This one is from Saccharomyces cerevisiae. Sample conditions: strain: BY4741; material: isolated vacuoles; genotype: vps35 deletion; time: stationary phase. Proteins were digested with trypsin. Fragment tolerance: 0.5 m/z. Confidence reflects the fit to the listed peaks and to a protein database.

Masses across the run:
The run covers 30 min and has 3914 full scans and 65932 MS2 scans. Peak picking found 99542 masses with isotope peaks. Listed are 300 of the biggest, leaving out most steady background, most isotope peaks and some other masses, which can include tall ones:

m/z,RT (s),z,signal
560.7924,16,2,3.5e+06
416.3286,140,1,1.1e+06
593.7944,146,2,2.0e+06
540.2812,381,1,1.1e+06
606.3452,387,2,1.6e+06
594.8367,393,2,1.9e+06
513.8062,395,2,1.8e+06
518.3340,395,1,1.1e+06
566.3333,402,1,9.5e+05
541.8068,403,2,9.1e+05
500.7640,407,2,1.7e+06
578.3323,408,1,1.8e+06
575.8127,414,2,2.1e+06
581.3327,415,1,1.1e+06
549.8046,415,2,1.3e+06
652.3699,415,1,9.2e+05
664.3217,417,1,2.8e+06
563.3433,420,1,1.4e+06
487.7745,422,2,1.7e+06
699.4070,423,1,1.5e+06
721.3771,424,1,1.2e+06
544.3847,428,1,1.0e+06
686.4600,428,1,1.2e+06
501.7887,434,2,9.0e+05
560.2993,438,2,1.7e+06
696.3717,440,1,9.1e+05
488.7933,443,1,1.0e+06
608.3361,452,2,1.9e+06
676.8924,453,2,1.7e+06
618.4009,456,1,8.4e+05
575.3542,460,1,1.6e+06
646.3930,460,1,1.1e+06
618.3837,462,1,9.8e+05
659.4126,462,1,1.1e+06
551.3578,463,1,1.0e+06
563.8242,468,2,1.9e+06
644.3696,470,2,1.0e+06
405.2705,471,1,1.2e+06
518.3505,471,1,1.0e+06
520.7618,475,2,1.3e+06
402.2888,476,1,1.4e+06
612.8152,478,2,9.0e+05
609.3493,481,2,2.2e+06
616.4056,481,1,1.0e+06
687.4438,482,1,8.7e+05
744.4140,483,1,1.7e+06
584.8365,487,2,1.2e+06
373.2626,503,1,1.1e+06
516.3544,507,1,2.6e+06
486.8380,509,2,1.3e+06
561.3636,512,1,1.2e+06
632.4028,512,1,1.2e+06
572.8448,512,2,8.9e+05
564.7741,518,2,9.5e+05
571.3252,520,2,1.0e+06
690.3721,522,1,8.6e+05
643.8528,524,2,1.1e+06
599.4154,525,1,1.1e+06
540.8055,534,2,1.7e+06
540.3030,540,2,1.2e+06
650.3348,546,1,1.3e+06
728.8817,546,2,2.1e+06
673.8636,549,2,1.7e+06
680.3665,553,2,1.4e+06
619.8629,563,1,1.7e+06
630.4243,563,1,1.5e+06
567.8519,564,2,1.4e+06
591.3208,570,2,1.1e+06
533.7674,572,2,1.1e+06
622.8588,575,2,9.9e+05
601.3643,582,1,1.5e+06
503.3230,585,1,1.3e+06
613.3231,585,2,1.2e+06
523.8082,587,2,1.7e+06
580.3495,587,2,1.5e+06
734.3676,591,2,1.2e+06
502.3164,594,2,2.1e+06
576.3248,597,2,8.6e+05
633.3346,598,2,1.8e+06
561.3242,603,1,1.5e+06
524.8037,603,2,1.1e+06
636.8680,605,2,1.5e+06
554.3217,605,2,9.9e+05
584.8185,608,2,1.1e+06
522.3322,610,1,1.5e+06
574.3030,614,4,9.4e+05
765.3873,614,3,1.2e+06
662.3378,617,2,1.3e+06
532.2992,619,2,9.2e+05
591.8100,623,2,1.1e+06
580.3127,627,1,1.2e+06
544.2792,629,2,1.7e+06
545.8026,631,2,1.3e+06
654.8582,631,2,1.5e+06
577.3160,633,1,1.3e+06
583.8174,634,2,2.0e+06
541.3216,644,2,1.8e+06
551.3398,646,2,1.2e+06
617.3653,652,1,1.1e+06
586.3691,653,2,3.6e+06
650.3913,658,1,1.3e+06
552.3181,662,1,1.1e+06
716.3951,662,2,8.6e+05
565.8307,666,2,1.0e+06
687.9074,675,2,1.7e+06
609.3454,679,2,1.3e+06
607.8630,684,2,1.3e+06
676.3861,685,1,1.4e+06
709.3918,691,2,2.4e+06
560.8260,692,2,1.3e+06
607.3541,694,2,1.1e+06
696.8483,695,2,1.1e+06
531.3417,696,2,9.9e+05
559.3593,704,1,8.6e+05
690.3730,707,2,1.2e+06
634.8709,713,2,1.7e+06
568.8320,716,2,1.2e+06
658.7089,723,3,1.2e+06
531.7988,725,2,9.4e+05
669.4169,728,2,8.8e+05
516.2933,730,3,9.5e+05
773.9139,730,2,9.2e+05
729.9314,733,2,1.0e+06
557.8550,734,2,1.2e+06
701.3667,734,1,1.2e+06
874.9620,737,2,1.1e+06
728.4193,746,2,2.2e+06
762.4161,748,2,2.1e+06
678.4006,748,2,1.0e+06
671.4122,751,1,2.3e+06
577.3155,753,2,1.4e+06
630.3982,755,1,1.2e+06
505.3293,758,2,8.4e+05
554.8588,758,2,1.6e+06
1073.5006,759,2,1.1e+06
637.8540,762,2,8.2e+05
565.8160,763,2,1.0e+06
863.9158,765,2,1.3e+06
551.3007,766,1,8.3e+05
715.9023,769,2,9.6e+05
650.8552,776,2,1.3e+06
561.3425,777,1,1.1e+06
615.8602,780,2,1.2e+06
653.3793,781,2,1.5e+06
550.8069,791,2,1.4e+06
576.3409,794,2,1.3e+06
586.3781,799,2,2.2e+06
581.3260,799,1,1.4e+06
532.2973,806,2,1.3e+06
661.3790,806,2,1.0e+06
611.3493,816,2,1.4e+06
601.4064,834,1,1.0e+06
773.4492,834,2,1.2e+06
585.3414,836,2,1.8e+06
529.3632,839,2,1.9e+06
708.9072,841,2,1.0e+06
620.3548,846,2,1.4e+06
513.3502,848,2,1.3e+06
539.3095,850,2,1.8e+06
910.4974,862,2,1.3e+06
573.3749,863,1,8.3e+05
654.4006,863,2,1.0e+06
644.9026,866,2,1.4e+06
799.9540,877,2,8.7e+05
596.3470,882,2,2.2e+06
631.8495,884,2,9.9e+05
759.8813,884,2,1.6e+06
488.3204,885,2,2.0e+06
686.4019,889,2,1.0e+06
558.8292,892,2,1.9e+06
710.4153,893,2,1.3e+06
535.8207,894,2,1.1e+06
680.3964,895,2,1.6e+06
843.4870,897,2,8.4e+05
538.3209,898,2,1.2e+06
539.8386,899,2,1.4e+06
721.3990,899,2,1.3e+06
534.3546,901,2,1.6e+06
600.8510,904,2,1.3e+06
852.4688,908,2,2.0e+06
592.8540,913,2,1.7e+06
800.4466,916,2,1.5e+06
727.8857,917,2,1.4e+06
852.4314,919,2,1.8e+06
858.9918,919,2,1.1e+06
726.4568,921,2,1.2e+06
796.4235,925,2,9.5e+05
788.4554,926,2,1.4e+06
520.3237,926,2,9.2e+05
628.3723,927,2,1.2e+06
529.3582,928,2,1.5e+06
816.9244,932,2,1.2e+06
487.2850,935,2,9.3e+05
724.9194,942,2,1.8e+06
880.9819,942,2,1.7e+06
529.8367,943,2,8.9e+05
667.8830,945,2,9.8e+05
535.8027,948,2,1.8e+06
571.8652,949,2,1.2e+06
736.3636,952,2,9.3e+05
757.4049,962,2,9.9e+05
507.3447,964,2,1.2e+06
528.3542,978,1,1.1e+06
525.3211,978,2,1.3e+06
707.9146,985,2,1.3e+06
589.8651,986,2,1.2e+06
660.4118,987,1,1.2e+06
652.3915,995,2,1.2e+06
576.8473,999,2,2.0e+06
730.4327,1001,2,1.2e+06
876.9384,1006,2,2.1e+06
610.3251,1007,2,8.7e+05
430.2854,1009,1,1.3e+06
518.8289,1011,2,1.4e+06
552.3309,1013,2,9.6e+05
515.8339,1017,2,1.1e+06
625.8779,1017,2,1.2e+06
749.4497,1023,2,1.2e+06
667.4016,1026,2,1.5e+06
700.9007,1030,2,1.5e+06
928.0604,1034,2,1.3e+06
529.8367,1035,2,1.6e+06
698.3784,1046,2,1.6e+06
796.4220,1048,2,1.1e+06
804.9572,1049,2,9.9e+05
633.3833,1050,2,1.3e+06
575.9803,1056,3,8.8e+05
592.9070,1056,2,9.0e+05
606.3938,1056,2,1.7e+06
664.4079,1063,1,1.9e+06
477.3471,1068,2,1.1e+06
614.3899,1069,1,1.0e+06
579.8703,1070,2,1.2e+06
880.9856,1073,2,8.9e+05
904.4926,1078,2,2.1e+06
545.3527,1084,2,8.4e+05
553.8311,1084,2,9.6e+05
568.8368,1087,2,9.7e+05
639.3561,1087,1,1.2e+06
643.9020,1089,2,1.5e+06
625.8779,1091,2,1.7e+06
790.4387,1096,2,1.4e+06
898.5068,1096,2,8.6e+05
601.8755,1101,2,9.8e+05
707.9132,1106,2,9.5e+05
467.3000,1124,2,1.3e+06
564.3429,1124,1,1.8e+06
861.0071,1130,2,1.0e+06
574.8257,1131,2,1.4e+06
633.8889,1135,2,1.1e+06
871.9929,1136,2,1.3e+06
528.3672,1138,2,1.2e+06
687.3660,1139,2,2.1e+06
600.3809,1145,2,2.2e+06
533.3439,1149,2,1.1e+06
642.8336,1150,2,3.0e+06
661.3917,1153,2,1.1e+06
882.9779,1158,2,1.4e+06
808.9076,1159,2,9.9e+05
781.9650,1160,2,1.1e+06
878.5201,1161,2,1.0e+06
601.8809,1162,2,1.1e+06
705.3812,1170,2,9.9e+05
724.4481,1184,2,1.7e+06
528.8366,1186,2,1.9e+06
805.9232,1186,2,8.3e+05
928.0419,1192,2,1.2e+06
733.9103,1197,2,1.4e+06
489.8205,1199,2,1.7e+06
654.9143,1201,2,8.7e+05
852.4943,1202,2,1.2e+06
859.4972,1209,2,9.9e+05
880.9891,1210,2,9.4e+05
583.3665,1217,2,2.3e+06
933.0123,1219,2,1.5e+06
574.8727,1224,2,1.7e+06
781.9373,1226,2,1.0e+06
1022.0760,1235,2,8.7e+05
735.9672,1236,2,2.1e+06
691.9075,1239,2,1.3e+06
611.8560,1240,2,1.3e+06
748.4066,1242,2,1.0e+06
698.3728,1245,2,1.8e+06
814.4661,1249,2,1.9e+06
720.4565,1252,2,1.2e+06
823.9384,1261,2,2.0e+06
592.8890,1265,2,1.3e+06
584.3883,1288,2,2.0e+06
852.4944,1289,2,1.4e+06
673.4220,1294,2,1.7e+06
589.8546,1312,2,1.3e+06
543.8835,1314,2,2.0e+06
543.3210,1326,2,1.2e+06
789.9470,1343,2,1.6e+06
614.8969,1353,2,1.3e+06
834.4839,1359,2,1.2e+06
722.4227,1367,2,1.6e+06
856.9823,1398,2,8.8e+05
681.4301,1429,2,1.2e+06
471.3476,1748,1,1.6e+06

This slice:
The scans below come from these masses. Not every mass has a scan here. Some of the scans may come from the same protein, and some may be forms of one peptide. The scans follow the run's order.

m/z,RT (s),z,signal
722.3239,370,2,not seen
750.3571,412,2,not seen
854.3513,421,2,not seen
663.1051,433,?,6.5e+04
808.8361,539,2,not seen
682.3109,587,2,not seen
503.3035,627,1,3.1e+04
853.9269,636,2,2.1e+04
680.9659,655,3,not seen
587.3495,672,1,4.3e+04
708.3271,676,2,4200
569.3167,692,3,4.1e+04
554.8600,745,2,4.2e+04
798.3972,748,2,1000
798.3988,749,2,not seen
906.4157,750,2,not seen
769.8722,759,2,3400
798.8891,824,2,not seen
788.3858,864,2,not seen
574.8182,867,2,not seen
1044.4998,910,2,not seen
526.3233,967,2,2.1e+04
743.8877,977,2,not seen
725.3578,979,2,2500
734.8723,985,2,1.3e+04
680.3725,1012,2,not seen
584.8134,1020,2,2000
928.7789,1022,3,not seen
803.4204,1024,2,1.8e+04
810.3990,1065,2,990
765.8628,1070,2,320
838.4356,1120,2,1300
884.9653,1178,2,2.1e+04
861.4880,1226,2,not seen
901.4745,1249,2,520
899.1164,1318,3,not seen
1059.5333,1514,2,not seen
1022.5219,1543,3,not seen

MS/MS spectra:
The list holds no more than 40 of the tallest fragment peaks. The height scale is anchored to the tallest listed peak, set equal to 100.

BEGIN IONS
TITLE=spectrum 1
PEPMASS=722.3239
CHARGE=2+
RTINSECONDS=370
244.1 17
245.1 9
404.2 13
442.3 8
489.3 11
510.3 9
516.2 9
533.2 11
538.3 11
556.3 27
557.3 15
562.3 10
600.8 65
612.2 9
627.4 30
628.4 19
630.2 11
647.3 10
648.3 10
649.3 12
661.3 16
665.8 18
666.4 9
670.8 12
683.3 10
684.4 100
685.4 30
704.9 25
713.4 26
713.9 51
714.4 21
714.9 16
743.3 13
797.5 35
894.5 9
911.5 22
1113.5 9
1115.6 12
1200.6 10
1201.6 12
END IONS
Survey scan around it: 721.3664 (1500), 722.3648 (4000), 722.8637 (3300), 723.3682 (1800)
Peaks accounted for: 442.3: y4, 556.3: y5, 627.4: y6, 684.4: y7, 797.5: y8, 911.5: y9, 1113.5: y11, 1200.6: y12, 600.8: y12^2, 244.1: b2, 533.2: b5, 647.3: b6, 649.3: b13^2, 538.3: y5-H2O, 666.4: y7-H2O, 894.5: y9-NH3, 516.2: b5-NH3, 630.2: b6-NH3, 743.3: b7-NH3, 713.4: p-H2O^2, 685.4: y7 iso1
Peptide: NESSDNIGANTGHK (0.99)
Source protein: General amino acid permease AGP1 (AGP1, P25376)

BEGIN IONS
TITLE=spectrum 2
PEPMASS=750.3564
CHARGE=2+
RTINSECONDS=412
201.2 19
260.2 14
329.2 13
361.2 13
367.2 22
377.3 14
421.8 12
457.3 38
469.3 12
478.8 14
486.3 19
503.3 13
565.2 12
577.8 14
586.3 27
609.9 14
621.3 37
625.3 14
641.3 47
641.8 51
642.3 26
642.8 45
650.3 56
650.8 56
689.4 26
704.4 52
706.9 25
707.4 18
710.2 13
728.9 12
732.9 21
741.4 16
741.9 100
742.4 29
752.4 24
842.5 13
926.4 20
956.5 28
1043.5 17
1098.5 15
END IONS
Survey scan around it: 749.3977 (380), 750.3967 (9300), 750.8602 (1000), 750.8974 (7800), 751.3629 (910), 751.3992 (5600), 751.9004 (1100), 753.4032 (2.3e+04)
Peaks accounted for: 260.2: y2, 503.3: y4, 704.4: y6, 956.5: y8, 478.8: y8^2, 1043.5: y9, 586.3: y10^2, 650.3: y11^2, 706.9: y12^2, 201.2: b2, 329.2: b3, 457.3: b4, 486.3: y4-NH3, 641.3: b6-H2O, 741.4: p-H2O^2
Peptide: SLQQSDHNSQDLK (0.99)
Source protein: Transcription initiation factor TFIID subunit 11 (TAF11, Q04226)

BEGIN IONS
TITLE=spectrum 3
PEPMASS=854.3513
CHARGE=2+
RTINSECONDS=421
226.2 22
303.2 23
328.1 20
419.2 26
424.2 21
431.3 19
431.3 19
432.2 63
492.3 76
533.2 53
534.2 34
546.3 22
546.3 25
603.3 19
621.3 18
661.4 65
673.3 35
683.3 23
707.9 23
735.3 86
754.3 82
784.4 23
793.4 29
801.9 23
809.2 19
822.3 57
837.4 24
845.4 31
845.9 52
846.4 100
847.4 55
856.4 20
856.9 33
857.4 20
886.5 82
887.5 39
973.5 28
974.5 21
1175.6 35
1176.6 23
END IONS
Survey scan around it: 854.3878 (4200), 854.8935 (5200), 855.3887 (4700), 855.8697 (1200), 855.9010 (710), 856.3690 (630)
Peaks accounted for: 303.2: y3, 431.3: y4, 546.3: y5, 661.4: y6, 886.5: y8, 973.5: y9, 1175.6: y11, 432.2: b4, 533.2: b5, 735.3: b7, 822.3: b8, 603.3: b6-NH3, 845.4: p-H2O^2, 887.5: y8 iso1, 974.5: y9 iso1, 1176.6: y11 iso1
Peptide: DSNDTSDSPQDDQVGK (0.99)
Source protein: Scramblase ANY1 (ANY1, Q03687)

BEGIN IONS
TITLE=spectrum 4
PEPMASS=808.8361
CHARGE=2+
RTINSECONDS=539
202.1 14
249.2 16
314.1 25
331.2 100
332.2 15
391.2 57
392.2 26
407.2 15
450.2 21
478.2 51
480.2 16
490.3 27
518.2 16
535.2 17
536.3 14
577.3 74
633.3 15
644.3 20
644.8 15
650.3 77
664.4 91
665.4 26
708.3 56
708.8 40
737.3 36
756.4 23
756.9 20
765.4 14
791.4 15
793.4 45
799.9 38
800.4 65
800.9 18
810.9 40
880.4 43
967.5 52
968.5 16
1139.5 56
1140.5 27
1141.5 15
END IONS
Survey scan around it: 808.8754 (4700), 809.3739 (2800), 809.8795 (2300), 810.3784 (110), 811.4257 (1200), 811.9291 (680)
Peaks accounted for: 391.2: y3, 490.3: y4, 577.3: y5, 664.4: y6, 793.4: y7, 880.4: y8, 967.5: y9, 1139.5: y11, 708.3: y13^2, 765.4: y14^2, 202.1: b2, 331.2: b3, 478.2: b4, 535.2: b5, 650.3: b6, 737.3: b7, 314.1: b3-NH3, 518.2: b5-NH3, 633.3: b6-NH3, 450.2: a4, 756.4: b14^2 or y14-H2O^2, 799.9: p-H2O^2, 665.4: y6 iso1, 968.5: y9 iso1, 1140.5: y11 iso1
Peptide: SNEFGDSSESSVRES (0.99)
Source protein: Metal resistance protein YCF1 (YCF1, P39109)

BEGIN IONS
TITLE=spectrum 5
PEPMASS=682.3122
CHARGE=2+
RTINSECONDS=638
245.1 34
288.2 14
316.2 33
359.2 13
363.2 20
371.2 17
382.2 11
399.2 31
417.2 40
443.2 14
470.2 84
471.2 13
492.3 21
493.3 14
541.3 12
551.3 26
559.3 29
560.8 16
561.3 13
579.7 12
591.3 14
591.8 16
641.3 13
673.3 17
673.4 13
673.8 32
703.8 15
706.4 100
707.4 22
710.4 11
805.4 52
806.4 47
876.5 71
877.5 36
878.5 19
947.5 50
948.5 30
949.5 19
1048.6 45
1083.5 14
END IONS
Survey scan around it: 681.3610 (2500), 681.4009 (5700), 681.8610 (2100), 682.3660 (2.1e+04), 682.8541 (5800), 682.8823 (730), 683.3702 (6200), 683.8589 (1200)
Peaks accounted for: 363.2: y3, 492.3: y4, 591.3: y5, 706.4: y6, 805.4: y7, 876.5: y8, 947.5: y9, 1048.6: y10, 245.1: b2, 316.2: b3, 417.2: b4, 559.3: b6, 551.3: y11-H2O^2, 399.2: b4-H2O, 470.2: b5-H2O, 541.3: b6-H2O, 288.2: a3, 673.3: p-H2O^2, 471.2: b5-H2O iso1, 707.4: y6 iso1, 877.5: y8 iso1, 948.5: y9 iso1
Peptide: DEATAAVDVETDK (0.99)
Source protein: Metal resistance protein YCF1 (YCF1, P39109)

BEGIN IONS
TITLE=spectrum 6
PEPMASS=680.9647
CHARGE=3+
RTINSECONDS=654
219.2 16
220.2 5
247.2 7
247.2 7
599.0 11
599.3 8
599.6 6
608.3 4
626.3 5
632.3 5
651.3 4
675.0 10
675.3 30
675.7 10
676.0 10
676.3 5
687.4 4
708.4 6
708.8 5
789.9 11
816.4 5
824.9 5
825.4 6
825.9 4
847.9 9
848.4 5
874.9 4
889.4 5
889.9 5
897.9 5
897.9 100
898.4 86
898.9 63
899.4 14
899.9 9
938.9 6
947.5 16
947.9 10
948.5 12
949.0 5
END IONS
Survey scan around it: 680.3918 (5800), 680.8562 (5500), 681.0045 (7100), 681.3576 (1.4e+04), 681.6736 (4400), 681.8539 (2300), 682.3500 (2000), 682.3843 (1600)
Peaks accounted for: 651.3: y11^2, 708.4: y12^2, 789.9: y13^2, 897.9: y15^2, 947.5: y16^2, 247.2: b2, 626.3: b5, 219.2: a2, 599.0: y10-H2O^2 or y15^3, 675.3: p-H2O^3
Peptide: FVTDYNSERQDDHSSLQ (0.90)
Source protein: Metal resistance protein YCF1 (YCF1, P39109)

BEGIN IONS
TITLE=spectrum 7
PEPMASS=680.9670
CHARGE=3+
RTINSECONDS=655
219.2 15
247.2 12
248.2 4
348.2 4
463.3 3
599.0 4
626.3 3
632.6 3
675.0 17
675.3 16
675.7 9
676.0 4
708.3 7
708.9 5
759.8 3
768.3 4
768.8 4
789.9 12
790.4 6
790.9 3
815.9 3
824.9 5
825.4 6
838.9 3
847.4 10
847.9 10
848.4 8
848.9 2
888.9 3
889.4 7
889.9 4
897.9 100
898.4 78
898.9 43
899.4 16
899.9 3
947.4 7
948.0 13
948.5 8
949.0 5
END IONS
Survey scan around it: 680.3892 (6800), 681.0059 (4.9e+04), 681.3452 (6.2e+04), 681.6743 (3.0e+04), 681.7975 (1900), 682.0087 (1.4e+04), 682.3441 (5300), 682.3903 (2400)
Same precursor as scan 6 and at about the same time. The peaks in common include that scan's b2, b5, y12^2, y13^2, y15^2 and y16^2.
Peaks accounted for: 708.3: y12^2, 789.9: y13^2, 847.4: y14^2, 897.9: y15^2, 947.4: y16^2, 247.2: b2, 348.2: b3, 463.3: b4, 626.3: b5, 219.2: a2, 675.0: p-H2O^3
Peptide: FVTDYNSERQDDHSSLQ (0.90)
Source protein: Metal resistance protein YCF1 (YCF1, P39109)

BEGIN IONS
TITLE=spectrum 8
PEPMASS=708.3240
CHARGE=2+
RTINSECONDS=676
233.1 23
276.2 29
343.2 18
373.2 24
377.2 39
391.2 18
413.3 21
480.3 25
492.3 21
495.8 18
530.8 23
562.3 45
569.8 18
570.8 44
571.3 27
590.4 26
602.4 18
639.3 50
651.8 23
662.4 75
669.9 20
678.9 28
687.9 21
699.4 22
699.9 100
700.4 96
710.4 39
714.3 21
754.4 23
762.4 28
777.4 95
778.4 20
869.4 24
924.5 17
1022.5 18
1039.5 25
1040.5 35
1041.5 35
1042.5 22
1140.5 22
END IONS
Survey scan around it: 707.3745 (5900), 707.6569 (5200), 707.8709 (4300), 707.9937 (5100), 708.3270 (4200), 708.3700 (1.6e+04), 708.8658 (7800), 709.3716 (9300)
Peaks accounted for: 276.2: y2, 377.2: y3, 492.3: y4, 639.3: y5, 754.4: y6, 869.4: y7, 569.8: y9^2, 391.2: b3, 662.4: b5, 777.4: b6, 924.5: b7, 1039.5: b8, 1140.5: b9, 570.8: b9^2, 373.2: b3-H2O, 1022.5: b8-NH3, 699.4: p-H2O^2, 778.4: b6 iso1
Peptide: NYIRDDFDTEK (0.99)
Source protein: Chitobiosyldiphosphodolichol beta-mannosyltransferase (ALG1, P16661)

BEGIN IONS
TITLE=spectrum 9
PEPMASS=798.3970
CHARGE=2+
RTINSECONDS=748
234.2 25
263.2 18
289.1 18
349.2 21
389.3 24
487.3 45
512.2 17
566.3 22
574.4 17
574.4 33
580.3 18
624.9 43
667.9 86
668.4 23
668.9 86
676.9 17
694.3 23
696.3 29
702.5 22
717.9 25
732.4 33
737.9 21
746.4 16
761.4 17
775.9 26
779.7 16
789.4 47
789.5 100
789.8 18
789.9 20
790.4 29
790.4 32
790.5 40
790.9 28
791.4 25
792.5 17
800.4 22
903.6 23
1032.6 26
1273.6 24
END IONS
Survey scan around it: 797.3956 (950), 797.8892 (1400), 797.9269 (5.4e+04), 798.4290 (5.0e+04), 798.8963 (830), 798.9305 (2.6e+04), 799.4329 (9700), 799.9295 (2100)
Peaks accounted for: 389.3: y3, 574.4: y4, 702.5: y5, 667.9: y11^2, 349.2: b3, 694.3: b6, 732.4: y12-H2O^2, 234.2: a2, 789.8: p-H2O^2
Peptide: NFSSEELSQK[+57.0215]LEK (0.70)
Source protein: Metal resistance protein YCF1 (YCF1, P39109), if the peptide is right

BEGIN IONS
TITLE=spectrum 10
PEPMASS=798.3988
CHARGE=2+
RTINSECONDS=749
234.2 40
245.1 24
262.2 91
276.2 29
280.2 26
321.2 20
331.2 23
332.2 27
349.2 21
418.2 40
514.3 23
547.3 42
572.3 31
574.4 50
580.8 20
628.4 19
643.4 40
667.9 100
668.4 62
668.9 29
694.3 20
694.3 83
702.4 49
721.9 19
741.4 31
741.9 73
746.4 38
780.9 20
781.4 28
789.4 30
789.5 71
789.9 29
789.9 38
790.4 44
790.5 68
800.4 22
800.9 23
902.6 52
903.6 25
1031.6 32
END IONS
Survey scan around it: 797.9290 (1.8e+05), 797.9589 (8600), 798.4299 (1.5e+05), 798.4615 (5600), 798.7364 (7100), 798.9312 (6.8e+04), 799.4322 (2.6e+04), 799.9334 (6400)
Peaks accounted for: 276.2: y2, 574.4: y4, 702.4: y5, 902.6: y7, 1031.6: y8, 580.8: y9^2, 667.9: y11^2, 741.4: y12^2, 262.2: b2, 349.2: b3, 694.3: b6, 245.1: b2-NH3, 331.2: b3-H2O, 332.2: b3-NH3, 418.2: b4-H2O, 547.3: b5-H2O, 234.2: a2, 321.2: a3, 903.6: y7 iso1
Peptide: NFSSEELSQK[+57.0215]LEK (0.70)
Source protein: Metal resistance protein YCF1 (YCF1, P39109), if the peptide is right

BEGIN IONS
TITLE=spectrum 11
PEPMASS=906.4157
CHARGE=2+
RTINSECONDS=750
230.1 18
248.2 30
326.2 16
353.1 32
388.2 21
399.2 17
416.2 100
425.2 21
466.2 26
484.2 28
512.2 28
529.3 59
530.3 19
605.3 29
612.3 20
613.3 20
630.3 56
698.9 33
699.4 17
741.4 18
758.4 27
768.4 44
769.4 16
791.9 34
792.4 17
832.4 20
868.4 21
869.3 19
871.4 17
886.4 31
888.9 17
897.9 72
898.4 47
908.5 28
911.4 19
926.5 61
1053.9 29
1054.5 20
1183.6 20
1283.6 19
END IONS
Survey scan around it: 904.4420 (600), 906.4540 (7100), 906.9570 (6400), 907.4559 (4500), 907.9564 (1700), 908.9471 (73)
Peaks accounted for: 248.2: y2, 605.3: y5, 768.4: y6, 926.5: y8, 1054.5: y9, 1283.6: y11, 698.9: y12^2, 791.9: y14^2, 230.1: b2, 416.2: b4, 529.3: b5, 630.3: b6, 758.4: b7, 886.4: b8, 908.5: y8-H2O, 399.2: b4-NH3, 512.2: b5-NH3, 612.3: b6-H2O, 741.4: b7-NH3, 868.4: b8-H2O, 388.2: a4, 530.3: b5 iso1, 769.4: y6 iso1
Peptide: DNGEITQQGTYDEITK (0.99)
Source protein: Metal resistance protein YCF1 (YCF1, P39109)

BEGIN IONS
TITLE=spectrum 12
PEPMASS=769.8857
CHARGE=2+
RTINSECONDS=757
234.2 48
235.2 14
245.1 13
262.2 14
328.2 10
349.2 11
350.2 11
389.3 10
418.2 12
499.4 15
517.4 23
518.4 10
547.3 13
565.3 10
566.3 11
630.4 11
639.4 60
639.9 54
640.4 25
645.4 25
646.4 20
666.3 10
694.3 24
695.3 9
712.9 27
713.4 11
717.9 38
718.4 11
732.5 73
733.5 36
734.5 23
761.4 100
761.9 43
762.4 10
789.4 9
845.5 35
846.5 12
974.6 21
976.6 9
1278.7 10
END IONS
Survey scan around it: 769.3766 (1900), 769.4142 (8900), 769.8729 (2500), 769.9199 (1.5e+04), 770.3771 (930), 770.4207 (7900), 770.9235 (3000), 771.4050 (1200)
Peaks accounted for: 389.3: y3, 517.4: y4, 645.4: y5, 732.5: y6, 845.5: y7, 974.6: y8, 639.4: y11^2, 712.9: y12^2, 262.2: b2, 349.2: b3, 565.3: b5, 694.3: b6, 499.4: y4-H2O, 630.4: y11-H2O^2, 245.1: b2-NH3, 418.2: b4-H2O, 547.3: b5-H2O, 789.4: b7-H2O, 234.2: a2, 666.3: a6, 518.4: y4 iso1, 695.3: b6 iso1, 733.5: y6 iso1, 846.5: y7 iso1
Peptide: NFSSEELSQKLEK (0.99)
Source protein: Metal resistance protein YCF1 (YCF1, P39109)

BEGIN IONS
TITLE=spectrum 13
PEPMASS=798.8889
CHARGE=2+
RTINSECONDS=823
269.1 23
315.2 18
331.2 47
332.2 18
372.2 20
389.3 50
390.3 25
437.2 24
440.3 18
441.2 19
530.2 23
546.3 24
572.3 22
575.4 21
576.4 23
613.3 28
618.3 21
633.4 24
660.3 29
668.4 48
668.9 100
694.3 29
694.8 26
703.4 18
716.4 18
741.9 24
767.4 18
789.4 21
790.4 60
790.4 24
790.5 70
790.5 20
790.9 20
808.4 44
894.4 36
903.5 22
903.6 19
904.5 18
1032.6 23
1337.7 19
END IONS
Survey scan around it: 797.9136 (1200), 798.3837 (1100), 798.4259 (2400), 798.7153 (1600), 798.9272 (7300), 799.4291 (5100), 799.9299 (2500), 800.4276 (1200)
Compared with scan 12, the neutral mass is about 58.01 Da heavier. Shared peaks include scan 12's b6 and y3. Moved by the same mass: that scan's y4 to 575.4, y5 to 703.4, y6 to 790.5, y7 to 903.5, y8 to 1032.6.
Peaks accounted for: 389.3: y3, 575.4: y4, 703.4: y5, 790.5: y6, 903.5: y7, 1032.6: y8, 668.4: y11^2, 741.9: y12^2, 694.3: b6, 894.4: b8, 372.2: y3-NH3, 572.3: y9-H2O^2, 331.2: b3-H2O, 789.4: b7-H2O
Peptide: NFSSEELSQK[+58.0055]LEK (0.70)
Source protein: Metal resistance protein YCF1 (YCF1, P39109), if the peptide is right

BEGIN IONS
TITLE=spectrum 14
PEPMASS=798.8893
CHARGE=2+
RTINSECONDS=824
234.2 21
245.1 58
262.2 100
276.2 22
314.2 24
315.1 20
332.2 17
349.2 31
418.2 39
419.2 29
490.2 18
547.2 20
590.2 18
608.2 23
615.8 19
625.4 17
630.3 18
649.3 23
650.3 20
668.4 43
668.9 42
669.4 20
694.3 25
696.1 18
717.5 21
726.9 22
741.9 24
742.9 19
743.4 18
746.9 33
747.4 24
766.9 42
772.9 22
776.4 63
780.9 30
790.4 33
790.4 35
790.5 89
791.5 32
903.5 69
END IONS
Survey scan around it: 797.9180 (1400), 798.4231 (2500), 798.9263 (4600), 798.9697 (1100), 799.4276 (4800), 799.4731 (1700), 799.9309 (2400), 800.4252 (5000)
Relative to scan 12, the neutral mass is about 58.01 Da heavier. The peaks in common include that scan's b2, b3 and b6. Moved by the same mass, divided by the ion's charge: that scan's y6 to 790.5, y7 to 903.5, y11^2 to 668.4, y12^2 to 741.9.
Peaks accounted for: 276.2: y2, 790.5: y6, 903.5: y7, 668.4: y11^2, 741.9: y12^2, 262.2: b2, 349.2: b3, 694.3: b6, 245.1: b2-NH3, 332.2: b3-NH3, 418.2: b4-H2O, 547.2: b5-H2O, 234.2: a2, 791.5: y6 iso1
Peptide: NFSSEELSQK[+58.0055]LEK (0.65)
Source protein: Metal resistance protein YCF1 (YCF1, P39109), if the peptide is right

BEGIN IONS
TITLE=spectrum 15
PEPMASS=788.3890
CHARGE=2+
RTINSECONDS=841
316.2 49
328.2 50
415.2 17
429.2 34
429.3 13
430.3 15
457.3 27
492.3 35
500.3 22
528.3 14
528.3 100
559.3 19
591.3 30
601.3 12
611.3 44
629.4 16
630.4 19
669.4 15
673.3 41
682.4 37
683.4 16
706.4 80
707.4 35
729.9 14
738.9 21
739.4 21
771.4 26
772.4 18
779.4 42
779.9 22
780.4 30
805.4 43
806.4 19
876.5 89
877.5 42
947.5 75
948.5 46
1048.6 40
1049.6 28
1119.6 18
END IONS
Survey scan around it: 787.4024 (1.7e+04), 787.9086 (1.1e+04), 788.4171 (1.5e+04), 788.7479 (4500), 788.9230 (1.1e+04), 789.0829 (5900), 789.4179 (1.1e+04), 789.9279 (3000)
Against scan 5, the neutral mass is about 212.15 Da heavier. The peaks in common include that scan's y4, y5, y6, y7, y8, y9 and y10. Shifted by that mass: that scan's b2 to 457.3 (b4 here), b3 to 528.3 (b5 here), b4 to 629.4 (b6 here), b6 to 771.4 (b8 here).
Peaks accounted for: 492.3: y4, 591.3: y5, 706.4: y6, 805.4: y7, 876.5: y8, 947.5: y9, 1048.6: y10, 1119.6: y11, 738.9: y14^2, 328.2: b3, 457.3: b4, 528.3: b5, 629.4: b6, 771.4: b8, 729.9: y14-H2O^2, 611.3: b6-H2O, 429.2: a4, 500.3: a5, 601.3: a6, 682.4: y13^2 or b7-H2O, 779.4: p-H2O^2, 707.4: y6 iso1, 806.4: y7 iso1, 877.5: y8 iso1, 948.5: y9 iso1, 1049.6: y10 iso1
Peptide: VLDEATAAVDVETDK (0.99)
Source protein: Metal resistance protein YCF1 (YCF1, P39109)

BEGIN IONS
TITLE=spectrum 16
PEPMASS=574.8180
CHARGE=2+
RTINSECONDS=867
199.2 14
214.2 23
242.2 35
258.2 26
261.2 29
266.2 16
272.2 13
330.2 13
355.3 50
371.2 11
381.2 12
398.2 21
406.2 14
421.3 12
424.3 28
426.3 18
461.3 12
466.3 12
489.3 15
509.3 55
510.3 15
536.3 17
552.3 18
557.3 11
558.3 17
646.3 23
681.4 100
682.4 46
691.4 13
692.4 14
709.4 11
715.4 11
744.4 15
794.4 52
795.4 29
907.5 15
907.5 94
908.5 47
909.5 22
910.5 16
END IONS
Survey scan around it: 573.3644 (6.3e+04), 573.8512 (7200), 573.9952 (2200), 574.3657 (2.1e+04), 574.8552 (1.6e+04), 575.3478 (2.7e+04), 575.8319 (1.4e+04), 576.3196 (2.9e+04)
Peaks accounted for: 261.2: y2, 424.3: y3, 552.3: y4, 681.4: y5, 794.4: y6, 907.5: y7, 242.2: b2, 355.3: b3, 406.2: y3-H2O, 509.3: y8-H2O^2, 214.2: a2, 682.4: y5 iso1, 795.4: y6 iso1, 908.5: y7 iso1
Peptide: LQLIEQYNK (0.99)
Source protein: Transcription initiation factor TFIID subunit 11 (TAF11, Q04226)

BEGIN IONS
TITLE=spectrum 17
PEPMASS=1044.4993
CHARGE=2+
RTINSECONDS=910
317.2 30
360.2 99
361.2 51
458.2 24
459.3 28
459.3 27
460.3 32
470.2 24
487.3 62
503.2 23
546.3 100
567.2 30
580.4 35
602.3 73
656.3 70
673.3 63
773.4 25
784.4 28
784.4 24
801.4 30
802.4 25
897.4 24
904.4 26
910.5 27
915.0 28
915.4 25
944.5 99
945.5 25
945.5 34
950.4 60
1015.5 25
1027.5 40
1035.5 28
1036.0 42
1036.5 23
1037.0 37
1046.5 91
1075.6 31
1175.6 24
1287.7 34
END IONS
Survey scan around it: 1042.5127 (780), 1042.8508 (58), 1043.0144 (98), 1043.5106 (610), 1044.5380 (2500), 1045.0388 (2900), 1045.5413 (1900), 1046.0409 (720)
Peaks accounted for: 360.2: y3, 459.3: y4, 546.3: y5, 773.4: y7, 944.5: y10, 1287.7: y13, 317.2: b3, 487.3: b5, 602.3: b6, 673.3: b7, 801.4: b8, 1015.5: b10, 470.2: b5-NH3, 656.3: b7-NH3, 784.4: b8-NH3, 897.4: b9-NH3, 1035.5: p-H2O^2, 945.5: y10 iso1
Peptide: SNDGLDAQLTEGGGNLSVGQR (0.99)
Source protein: Metal resistance protein YCF1 (YCF1, P39109)

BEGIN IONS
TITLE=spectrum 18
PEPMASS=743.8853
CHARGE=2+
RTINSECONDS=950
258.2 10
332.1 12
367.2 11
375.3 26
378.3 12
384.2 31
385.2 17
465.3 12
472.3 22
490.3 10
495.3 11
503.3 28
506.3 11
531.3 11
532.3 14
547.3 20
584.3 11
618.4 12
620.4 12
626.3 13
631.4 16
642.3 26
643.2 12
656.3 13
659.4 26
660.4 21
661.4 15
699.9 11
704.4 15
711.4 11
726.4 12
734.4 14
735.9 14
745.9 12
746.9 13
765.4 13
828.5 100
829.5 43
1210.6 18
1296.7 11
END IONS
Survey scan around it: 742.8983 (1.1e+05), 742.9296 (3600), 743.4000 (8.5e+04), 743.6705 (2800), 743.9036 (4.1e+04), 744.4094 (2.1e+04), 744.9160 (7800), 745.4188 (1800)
Peaks accounted for: 375.3: y3, 490.3: y4, 547.3: y5, 618.4: y6, 828.5: y8, 384.2: b4, 531.3: b5, 659.4: b6, 472.3: y4-H2O, 367.2: b4-NH3, 642.3: b6-NH3, 503.3: a5, 631.4: a6, 643.2: b6-NH3 iso1, 829.5: y8 iso1
Peptide: PASQFQPLAGDISR (0.99)
Source protein: Chitobiosyldiphosphodolichol beta-mannosyltransferase (ALG1, P16661)

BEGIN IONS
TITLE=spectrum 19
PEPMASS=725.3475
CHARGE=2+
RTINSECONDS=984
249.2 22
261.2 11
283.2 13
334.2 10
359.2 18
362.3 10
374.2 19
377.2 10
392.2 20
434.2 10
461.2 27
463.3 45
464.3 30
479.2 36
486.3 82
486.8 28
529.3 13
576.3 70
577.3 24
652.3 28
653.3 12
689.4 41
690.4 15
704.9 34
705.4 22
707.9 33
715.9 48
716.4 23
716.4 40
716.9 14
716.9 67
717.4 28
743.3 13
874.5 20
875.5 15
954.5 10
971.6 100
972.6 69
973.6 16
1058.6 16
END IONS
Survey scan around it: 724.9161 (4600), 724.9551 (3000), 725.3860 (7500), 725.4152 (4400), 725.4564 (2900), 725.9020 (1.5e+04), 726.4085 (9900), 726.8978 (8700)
Peaks accounted for: 261.2: y2, 463.3: y4, 576.3: y5, 689.4: y6, 874.5: y8, 971.6: y9, 486.3: y9^2, 1058.6: y10, 392.2: b3, 479.2: b4, 359.2: y3-NH3, 954.5: y9-NH3, 374.2: b3-H2O, 461.2: b4-H2O, 743.3: b7-H2O, 249.2: a2, 715.9: p-H2O^2, 577.3: y5 iso1, 690.4: y6 iso1, 972.6: y9 iso1
Peptide: EFDSPGQLLSDNK (0.99)
Source protein: Metal resistance protein YCF1 (YCF1, P39109)

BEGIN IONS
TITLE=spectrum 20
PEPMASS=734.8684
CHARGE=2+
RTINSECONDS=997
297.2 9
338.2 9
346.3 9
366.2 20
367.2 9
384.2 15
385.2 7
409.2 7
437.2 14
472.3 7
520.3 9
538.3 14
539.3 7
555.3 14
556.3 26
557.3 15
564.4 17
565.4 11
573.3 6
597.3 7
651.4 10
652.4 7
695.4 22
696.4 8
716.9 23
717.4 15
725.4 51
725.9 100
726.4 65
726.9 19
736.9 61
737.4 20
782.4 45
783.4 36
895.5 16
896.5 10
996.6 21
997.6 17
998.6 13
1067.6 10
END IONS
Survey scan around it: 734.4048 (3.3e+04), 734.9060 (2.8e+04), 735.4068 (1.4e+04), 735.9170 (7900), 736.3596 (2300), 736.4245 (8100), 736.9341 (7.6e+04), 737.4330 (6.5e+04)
Peaks accounted for: 346.3: y4, 564.4: y6, 695.4: y7, 782.4: y8, 895.5: y9, 996.6: y10, 1067.6: y11, 472.3: b6, 573.3: b7, 597.3: y13-H2O^2, 297.2: b4-NH3, 384.2: b5-NH3, 555.3: b7-H2O, 556.3: b7-NH3, 725.4: p-H2O^2, 696.4: y7 iso1, 896.5: y9 iso1, 997.6: y10 iso1
Peptide: QGAGSATLSMAFAGAK picked at isotope +1 (0.90)
Source protein: Malate dehydrogenase, peroxisomal (MDH3, P32419)

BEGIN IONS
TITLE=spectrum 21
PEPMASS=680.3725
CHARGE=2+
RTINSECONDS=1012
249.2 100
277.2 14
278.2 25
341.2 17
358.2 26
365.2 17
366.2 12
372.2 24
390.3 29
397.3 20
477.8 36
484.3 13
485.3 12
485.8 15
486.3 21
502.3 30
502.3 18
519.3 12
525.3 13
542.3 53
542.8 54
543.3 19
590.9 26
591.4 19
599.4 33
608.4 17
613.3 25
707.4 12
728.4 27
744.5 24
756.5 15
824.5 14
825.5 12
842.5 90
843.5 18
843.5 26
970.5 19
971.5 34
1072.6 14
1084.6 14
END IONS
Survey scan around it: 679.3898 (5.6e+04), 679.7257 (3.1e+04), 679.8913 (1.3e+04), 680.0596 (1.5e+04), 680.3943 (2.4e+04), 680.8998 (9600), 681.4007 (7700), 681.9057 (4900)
Peaks accounted for: 358.2: y3, 608.4: y5, 842.5: y7, 970.5: y8, 485.8: y8^2, 542.3: y9^2, 277.2: b2, 390.3: b3, 341.2: y3-NH3, 591.4: y5-NH3, 824.5: y7-H2O, 372.2: b3-H2O, 249.2: a2, 843.5: y7 iso1
Peptide: YLIQSFHLNPK (0.99)
Source protein: Chitobiosyldiphosphodolichol beta-mannosyltransferase (ALG1, P16661)

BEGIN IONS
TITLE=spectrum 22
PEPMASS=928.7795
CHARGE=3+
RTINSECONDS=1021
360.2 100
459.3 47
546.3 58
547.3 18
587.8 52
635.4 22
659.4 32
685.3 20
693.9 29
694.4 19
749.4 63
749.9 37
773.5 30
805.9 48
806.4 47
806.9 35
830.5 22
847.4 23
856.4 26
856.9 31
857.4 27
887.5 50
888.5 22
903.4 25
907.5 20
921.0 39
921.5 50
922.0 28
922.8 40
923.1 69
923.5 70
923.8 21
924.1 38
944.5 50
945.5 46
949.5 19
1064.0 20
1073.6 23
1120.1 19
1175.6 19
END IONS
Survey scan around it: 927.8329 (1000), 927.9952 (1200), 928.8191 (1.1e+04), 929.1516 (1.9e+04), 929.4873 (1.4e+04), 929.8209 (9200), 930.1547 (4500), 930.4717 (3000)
Against scan 17, the neutral mass is about 696.33 Da heavier. Shared peaks include scan 17's y3, y4, y5, y7 and y10.
Peaks accounted for: 360.2: y3, 459.3: y4, 546.3: y5, 659.4: y6, 773.5: y7, 830.5: y8, 887.5: y9, 944.5: y10, 1073.6: y11, 587.8: y12^2, 685.3: b13^2, 749.4: b14^2, 805.9: b15^2, 856.4: b16^2, 921.0: b17^2, 949.5: b18^2, 1120.1: b22^2, 635.4: y13-H2O^2, 847.4: b16-H2O^2, 923.1: p-H2O^3, 547.3: y5 iso1, 888.5: y9 iso1
Peptide: EHVLSMSNDGLDAQLTEGGGNLSVGQR (0.99)
Source protein: Metal resistance protein YCF1 (YCF1, P39109)

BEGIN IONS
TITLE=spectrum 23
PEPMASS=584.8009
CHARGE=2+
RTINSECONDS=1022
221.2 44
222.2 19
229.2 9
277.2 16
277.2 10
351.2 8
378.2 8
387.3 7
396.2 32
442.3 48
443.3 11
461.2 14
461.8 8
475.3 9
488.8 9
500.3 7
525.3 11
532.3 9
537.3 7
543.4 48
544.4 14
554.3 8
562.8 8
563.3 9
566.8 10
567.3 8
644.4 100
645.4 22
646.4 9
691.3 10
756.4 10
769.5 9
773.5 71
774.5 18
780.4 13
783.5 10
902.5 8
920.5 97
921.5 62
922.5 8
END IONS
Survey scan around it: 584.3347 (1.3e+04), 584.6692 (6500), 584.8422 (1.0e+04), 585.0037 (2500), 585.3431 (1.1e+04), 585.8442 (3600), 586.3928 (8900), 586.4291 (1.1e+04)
Peaks accounted for: 442.3: y4, 543.4: y5, 644.4: y6, 773.5: y7, 387.3: y7^2, 920.5: y8, 396.2: b3, 525.3: b4, 756.4: y7-NH3, 902.5: y8-H2O, 378.2: b3-H2O, 221.2: a2, 443.3: y4 iso1, 544.4: y5 iso1, 645.4: y6 iso1, 774.5: y7 iso1, 921.5: y8 iso1
Peptide: TFFETTPIGR (0.99)
Source protein: Metal resistance protein YCF1 (YCF1, P39109)

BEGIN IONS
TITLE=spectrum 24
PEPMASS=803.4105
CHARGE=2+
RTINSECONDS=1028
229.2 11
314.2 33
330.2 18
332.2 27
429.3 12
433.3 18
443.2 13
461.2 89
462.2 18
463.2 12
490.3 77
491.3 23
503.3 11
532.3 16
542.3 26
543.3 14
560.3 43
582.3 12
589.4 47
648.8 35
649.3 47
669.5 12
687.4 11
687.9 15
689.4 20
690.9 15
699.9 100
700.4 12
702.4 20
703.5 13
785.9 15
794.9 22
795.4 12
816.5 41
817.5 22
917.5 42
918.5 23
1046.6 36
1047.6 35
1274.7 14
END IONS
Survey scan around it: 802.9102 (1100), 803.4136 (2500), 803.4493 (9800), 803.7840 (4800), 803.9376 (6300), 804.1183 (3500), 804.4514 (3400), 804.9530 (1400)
Peaks accounted for: 490.3: y4, 589.4: y5, 702.4: y6, 816.5: y7, 917.5: y8, 1046.6: y9, 1274.7: y11, 687.4: y12^2, 332.2: b3, 461.2: b4, 560.3: b5, 689.4: b6, 314.2: b3-H2O, 443.2: b4-H2O, 542.3: b5-H2O, 433.3: a4, 532.3: a5, 462.2: b4 iso1, 491.3: y4 iso1, 817.5: y7 iso1, 918.5: y8 iso1
Peptide: MTVEVETNIVSVER (0.99)
Source protein: Metal resistance protein YCF1 (YCF1, P39109)

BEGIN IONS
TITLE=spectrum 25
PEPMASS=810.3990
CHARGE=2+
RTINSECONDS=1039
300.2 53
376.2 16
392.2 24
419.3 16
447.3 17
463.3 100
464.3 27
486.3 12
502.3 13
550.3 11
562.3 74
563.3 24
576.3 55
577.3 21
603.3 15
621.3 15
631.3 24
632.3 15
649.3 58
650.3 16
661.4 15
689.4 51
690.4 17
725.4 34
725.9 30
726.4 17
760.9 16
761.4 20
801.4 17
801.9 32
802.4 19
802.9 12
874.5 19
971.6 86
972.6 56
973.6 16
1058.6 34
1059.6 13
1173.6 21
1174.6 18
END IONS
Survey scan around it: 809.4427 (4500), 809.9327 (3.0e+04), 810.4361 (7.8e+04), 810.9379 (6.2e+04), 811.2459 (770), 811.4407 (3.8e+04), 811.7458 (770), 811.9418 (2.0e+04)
Against scan 19, this peptide measures about 170.10 Da heavier. Shared peaks include scan 19's y4, y5, y6, y8, y9, y9^2 and y10. Shifted by that mass: that scan's b3 to 562.3 (b5 here), b4 to 649.3 (b6 here).
Peaks accounted for: 376.2: y3, 463.3: y4, 576.3: y5, 689.4: y6, 874.5: y8, 971.6: y9, 486.3: y9^2, 1058.6: y10, 1173.6: y11, 725.4: y13^2, 760.9: y14^2, 300.2: b3, 447.3: b4, 562.3: b5, 649.3: b6, 631.3: b6-H2O, 419.3: a4, 621.3: a6, 801.4: p-H2O^2, 464.3: y4 iso1, 563.3: b5 iso1, 577.3: y5 iso1, 650.3: b6 iso1, 690.4: y6 iso1, 972.6: y9 iso1, 1059.6: y10 iso1, 1174.6: y11 iso1
Peptide: VAEFDSPGQLLSDNK (0.99)
Source protein: Metal resistance protein YCF1 (YCF1, P39109)

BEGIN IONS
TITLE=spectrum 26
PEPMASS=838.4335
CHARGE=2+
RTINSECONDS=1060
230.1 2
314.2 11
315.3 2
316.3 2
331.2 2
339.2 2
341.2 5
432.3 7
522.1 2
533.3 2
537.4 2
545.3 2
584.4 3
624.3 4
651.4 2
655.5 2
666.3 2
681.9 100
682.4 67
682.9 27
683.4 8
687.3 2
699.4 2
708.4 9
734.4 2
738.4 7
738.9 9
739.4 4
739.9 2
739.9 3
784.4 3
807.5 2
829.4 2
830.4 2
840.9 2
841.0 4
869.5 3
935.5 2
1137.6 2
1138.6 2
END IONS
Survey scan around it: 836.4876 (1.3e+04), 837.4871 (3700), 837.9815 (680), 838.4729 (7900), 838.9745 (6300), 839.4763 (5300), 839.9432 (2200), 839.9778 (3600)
Peaks accounted for: 432.3: y4, 708.4: y6, 681.9: y12^2, 738.4: y13^2, 314.2: b3, 869.5: b8, 624.3: y11-H2O^2
Peptide: SIIPQDSQVFEGTVR (0.99)
Source protein: Metal resistance protein YCF1 (YCF1, P39109)

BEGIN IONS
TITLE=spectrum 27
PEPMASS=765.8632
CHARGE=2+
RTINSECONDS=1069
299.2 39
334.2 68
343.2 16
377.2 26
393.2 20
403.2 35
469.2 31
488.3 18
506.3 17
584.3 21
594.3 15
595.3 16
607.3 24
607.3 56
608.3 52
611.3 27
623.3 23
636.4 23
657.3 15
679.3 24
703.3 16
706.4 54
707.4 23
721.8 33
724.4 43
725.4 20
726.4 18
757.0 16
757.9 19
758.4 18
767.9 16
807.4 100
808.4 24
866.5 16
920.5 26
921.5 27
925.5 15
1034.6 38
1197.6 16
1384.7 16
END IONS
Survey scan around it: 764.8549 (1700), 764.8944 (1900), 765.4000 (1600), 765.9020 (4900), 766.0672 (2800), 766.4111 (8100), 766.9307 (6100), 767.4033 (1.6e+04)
Peaks accounted for: 377.2: y3, 506.3: y4, 607.3: y5, 706.4: y6, 807.4: y7, 920.5: y8, 1034.6: y9, 1197.6: y10, 334.2: b3, 611.3: b5, 724.4: b6, 488.3: y4-H2O, 594.3: b5-NH3, 469.2: a4, 757.0: p-H2O^2, 707.4: y6 iso1, 725.4: b6 iso1, 808.4: y7 iso1
Peptide: FADYNLTVTEAMR (0.99)
Source protein: Chitobiosyldiphosphodolichol beta-mannosyltransferase (ALG1, P16661)

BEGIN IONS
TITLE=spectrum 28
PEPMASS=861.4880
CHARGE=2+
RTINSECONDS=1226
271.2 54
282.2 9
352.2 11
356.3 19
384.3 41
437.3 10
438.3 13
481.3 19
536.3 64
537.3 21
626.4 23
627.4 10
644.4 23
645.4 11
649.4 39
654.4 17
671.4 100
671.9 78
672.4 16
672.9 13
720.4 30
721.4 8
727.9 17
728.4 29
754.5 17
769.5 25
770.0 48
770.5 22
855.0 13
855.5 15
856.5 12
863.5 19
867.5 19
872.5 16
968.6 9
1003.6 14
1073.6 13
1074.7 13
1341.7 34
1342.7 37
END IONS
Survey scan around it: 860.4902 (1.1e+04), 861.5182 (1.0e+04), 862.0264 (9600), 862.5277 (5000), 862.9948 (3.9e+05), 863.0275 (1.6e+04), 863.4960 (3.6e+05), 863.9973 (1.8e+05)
Peaks accounted for: 626.4: y5, 754.5: y6, 855.5: y7, 1073.6: y9, 769.5: y13^2, 437.3: b4, 536.3: b5, 649.4: b6, 720.4: b7, 867.5: b8, 968.6: b9, 271.2: y2-NH3, 384.3: y3-NH3, 537.3: b5 iso1, 627.4: y5 iso1, 721.4: b7 iso1
Peptide: AIHDVLAFTQPQLLR (0.99)
Source protein: Metal resistance protein YCF1 (YCF1, P39109)

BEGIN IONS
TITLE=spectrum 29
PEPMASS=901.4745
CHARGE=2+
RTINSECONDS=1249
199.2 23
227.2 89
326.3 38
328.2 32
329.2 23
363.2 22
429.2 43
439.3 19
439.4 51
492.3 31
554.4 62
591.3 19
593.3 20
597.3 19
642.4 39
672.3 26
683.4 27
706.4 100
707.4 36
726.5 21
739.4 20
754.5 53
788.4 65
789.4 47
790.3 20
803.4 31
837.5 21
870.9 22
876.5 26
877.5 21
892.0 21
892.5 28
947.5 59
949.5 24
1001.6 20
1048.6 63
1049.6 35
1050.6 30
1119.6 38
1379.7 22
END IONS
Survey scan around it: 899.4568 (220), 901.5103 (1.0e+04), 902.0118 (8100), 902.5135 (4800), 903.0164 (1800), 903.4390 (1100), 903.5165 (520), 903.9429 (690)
Relative to scan 15, the neutral mass is about 226.17 Da heavier. The peaks in common include scan 15's y4, y5, y6, y8, y9, y10 and y11. Shifted by that mass: that scan's b3 to 554.4 (b5 here), b4 to 683.4 (b6 here), b5 to 754.5 (b7 here).
Peaks accounted for: 363.2: y3, 492.3: y4, 591.3: y5, 706.4: y6, 876.5: y8, 947.5: y9, 1048.6: y10, 1119.6: y11, 227.2: b2, 326.3: b3, 439.4: b4, 554.4: b5, 683.4: b6, 754.5: b7, 837.5: b8-H2O, 199.2: a2, 726.5: a7, 788.4: y15^2 or y7-NH3, 892.5: p-H2O^2, 707.4: y6 iso1, 1049.6: y10 iso1
Peptide: ILVLDEATAAVDVETDK (0.99)
Source protein: Metal resistance protein YCF1 (YCF1, P39109)

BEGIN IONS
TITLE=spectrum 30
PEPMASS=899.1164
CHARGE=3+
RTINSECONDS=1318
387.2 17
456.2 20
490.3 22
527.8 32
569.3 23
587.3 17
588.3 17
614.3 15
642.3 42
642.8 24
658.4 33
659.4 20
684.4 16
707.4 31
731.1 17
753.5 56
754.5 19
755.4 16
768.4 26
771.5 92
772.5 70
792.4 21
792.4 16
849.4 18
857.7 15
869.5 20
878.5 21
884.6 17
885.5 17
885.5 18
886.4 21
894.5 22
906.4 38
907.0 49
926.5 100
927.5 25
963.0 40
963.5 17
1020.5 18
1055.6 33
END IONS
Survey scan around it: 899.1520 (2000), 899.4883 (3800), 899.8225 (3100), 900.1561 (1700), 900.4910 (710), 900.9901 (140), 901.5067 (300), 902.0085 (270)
Peaks accounted for: 490.3: y4, 768.4: y6, 869.5: y7, 926.5: y8, 527.8: y9^2, 642.3: y11^2, 906.4: y16^2, 963.0: y17^2, 387.2: b4, 587.3: b6, 658.4: b7, 771.5: b8, 884.6: b9, 885.5: b17^2, 456.2: b5-H2O, 569.3: b6-H2O, 753.5: b8-H2O, 754.5: b8-H2O iso1, 927.5: y8 iso1
Peptide: SIADSIALLDNGEITQQGTYDEITK (0.90)
Source protein: Metal resistance protein YCF1 (YCF1, P39109)

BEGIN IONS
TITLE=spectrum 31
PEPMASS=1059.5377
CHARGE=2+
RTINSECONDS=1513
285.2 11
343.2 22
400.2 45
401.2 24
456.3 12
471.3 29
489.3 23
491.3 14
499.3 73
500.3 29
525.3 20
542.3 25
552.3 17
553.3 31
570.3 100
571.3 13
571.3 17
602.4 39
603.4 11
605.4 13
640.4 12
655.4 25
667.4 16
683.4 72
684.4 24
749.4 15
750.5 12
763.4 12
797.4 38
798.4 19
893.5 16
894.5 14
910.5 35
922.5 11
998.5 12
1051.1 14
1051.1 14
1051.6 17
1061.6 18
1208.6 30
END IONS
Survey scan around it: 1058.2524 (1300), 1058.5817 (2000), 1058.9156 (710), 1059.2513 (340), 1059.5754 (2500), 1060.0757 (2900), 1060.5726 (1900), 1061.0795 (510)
Peaks accounted for: 489.3: y3, 602.4: y4, 749.4: y5, 1208.6: y10, 285.2: b3, 400.2: b4, 499.3: b5, 570.3: b6, 683.4: b7, 797.4: b8, 910.5: b9, 552.3: b6-H2O, 553.3: b6-NH3, 893.5: b9-NH3, 542.3: a6, 655.4: a7, 471.3: a5 or y3-H2O, 500.3: b5 iso1, 571.3: b6 iso1, 603.4: y4 iso1, 684.4: b7 iso1, 798.4: b8 iso1
Peptide: NIGDVAINIGDDATFLWQR (0.99)
Source protein: Metal resistance protein YCF1 (YCF1, P39109)

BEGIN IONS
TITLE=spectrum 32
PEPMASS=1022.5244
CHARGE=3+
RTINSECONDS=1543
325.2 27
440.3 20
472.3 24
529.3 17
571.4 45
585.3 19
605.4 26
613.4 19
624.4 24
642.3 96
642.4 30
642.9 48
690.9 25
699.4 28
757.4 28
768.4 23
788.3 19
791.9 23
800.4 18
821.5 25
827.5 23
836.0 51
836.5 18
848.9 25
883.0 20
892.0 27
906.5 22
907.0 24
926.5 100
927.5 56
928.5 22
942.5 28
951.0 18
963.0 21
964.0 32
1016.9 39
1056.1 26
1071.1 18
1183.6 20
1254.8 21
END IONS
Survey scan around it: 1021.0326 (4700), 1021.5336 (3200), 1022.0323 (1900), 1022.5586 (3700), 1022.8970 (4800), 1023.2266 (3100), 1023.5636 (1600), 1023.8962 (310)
Against scan 30, this peptide measures about 370.22 Da heavier. Shared peaks include that scan's y6, y8, y16^2 and y17^2. Moved by the same mass: that scan's b4 to 757.4 (b8 here), b9 to 1254.8 (b13 here).
Peaks accounted for: 605.4: y5, 768.4: y6, 926.5: y8, 791.9: y14^2, 848.9: y15^2, 906.5: y16^2, 963.0: y17^2, 571.4: b6, 642.4: b7, 757.4: b8, 1254.8: b13, 892.0: b18^2, 942.5: b19^2, 472.3: y4-H2O, 440.3: b5-H2O, 624.4: b7-H2O, 883.0: b18-H2O^2, 1016.9: p-H2O^3, 927.5: y8 iso1
Peptide: VSALSIADSIALLDNGEITQQGTYDEITK (0.90)
Source protein: Metal resistance protein YCF1 (YCF1, P39109)

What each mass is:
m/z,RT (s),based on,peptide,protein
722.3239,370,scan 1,NESSDNIGANTGHK,AGP1
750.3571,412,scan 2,SLQQSDHNSQDLK,TAF11
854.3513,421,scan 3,DSNDTSDSPQDDQVGK,ANY1
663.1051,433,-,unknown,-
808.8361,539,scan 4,SNEFGDSSESSVRES,YCF1
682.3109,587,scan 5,DEATAAVDVETDK,YCF1
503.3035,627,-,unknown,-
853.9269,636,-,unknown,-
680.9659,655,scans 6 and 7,FVTDYNSERQDDHSSLQ,YCF1
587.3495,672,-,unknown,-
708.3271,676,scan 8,NYIRDDFDTEK,ALG1
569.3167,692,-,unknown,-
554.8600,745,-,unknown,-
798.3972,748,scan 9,NFSSEELSQK[+57.0215]LEK (uncertain),"YCF1, if the peptide is right"
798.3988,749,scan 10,NFSSEELSQK[+57.0215]LEK (uncertain),"YCF1, if the peptide is right"
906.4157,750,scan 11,DNGEITQQGTYDEITK,YCF1
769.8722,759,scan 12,NFSSEELSQKLEK,YCF1
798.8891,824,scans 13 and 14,NFSSEELSQK[+58.0055]LEK (uncertain),"YCF1, if the peptide is right"
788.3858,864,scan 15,VLDEATAAVDVETDK,YCF1
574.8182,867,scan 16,LQLIEQYNK,TAF11
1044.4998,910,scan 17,SNDGLDAQLTEGGGNLSVGQR,YCF1
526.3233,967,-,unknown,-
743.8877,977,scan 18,PASQFQPLAGDISR,ALG1
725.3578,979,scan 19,EFDSPGQLLSDNK,YCF1
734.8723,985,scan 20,QGAGSATLSMAFAGAK picked at isotope +1,MDH3
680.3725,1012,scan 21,YLIQSFHLNPK,ALG1
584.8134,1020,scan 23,TFFETTPIGR,YCF1
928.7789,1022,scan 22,EHVLSMSNDGLDAQLTEGGGNLSVGQR,YCF1
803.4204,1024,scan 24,MTVEVETNIVSVER,YCF1
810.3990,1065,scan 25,VAEFDSPGQLLSDNK,YCF1
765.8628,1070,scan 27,FADYNLTVTEAMR,ALG1
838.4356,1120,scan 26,SIIPQDSQVFEGTVR,YCF1
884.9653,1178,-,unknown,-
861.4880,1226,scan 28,AIHDVLAFTQPQLLR,YCF1
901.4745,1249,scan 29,ILVLDEATAAVDVETDK,YCF1
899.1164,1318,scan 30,SIADSIALLDNGEITQQGTYDEITK,YCF1
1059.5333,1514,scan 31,NIGDVAINIGDDATFLWQR,YCF1
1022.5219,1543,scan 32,VSALSIADSIALLDNGEITQQGTYDEITK,YCF1

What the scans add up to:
- Scans 2 and 16: 2 peptides of Transcription initiation factor TFIID subunit 11 (TAF11, Q04226). These scans cover residues 269-290 of its 346 residues.
- Scans 4, 5, 6, 7, 11, 12, 15, 17, 19, 22, 23, 24, 25, 26, 28, 29, 30, 31 and 32: 18 peptides of Metal resistance protein YCF1 (YCF1, P39109). These scans cover residues 249-261, 295-309, 314-330, 620-638, 814-842, 863-877, 1039-1048, 1229-1242, 1350-1364, 1389-1415, 1430-1446 and 1485-1499 of its 1515 residues. Scans 9, 10, 13 and 14 may belong here too.
- Scans 8, 18, 21 and 27: 4 peptides of Chitobiosyldiphosphodolichol beta-mannosyltransferase (ALG1, P16661). These scans cover residues 195-207, 209-219, 228-241 and 253-263 of its 449 residues.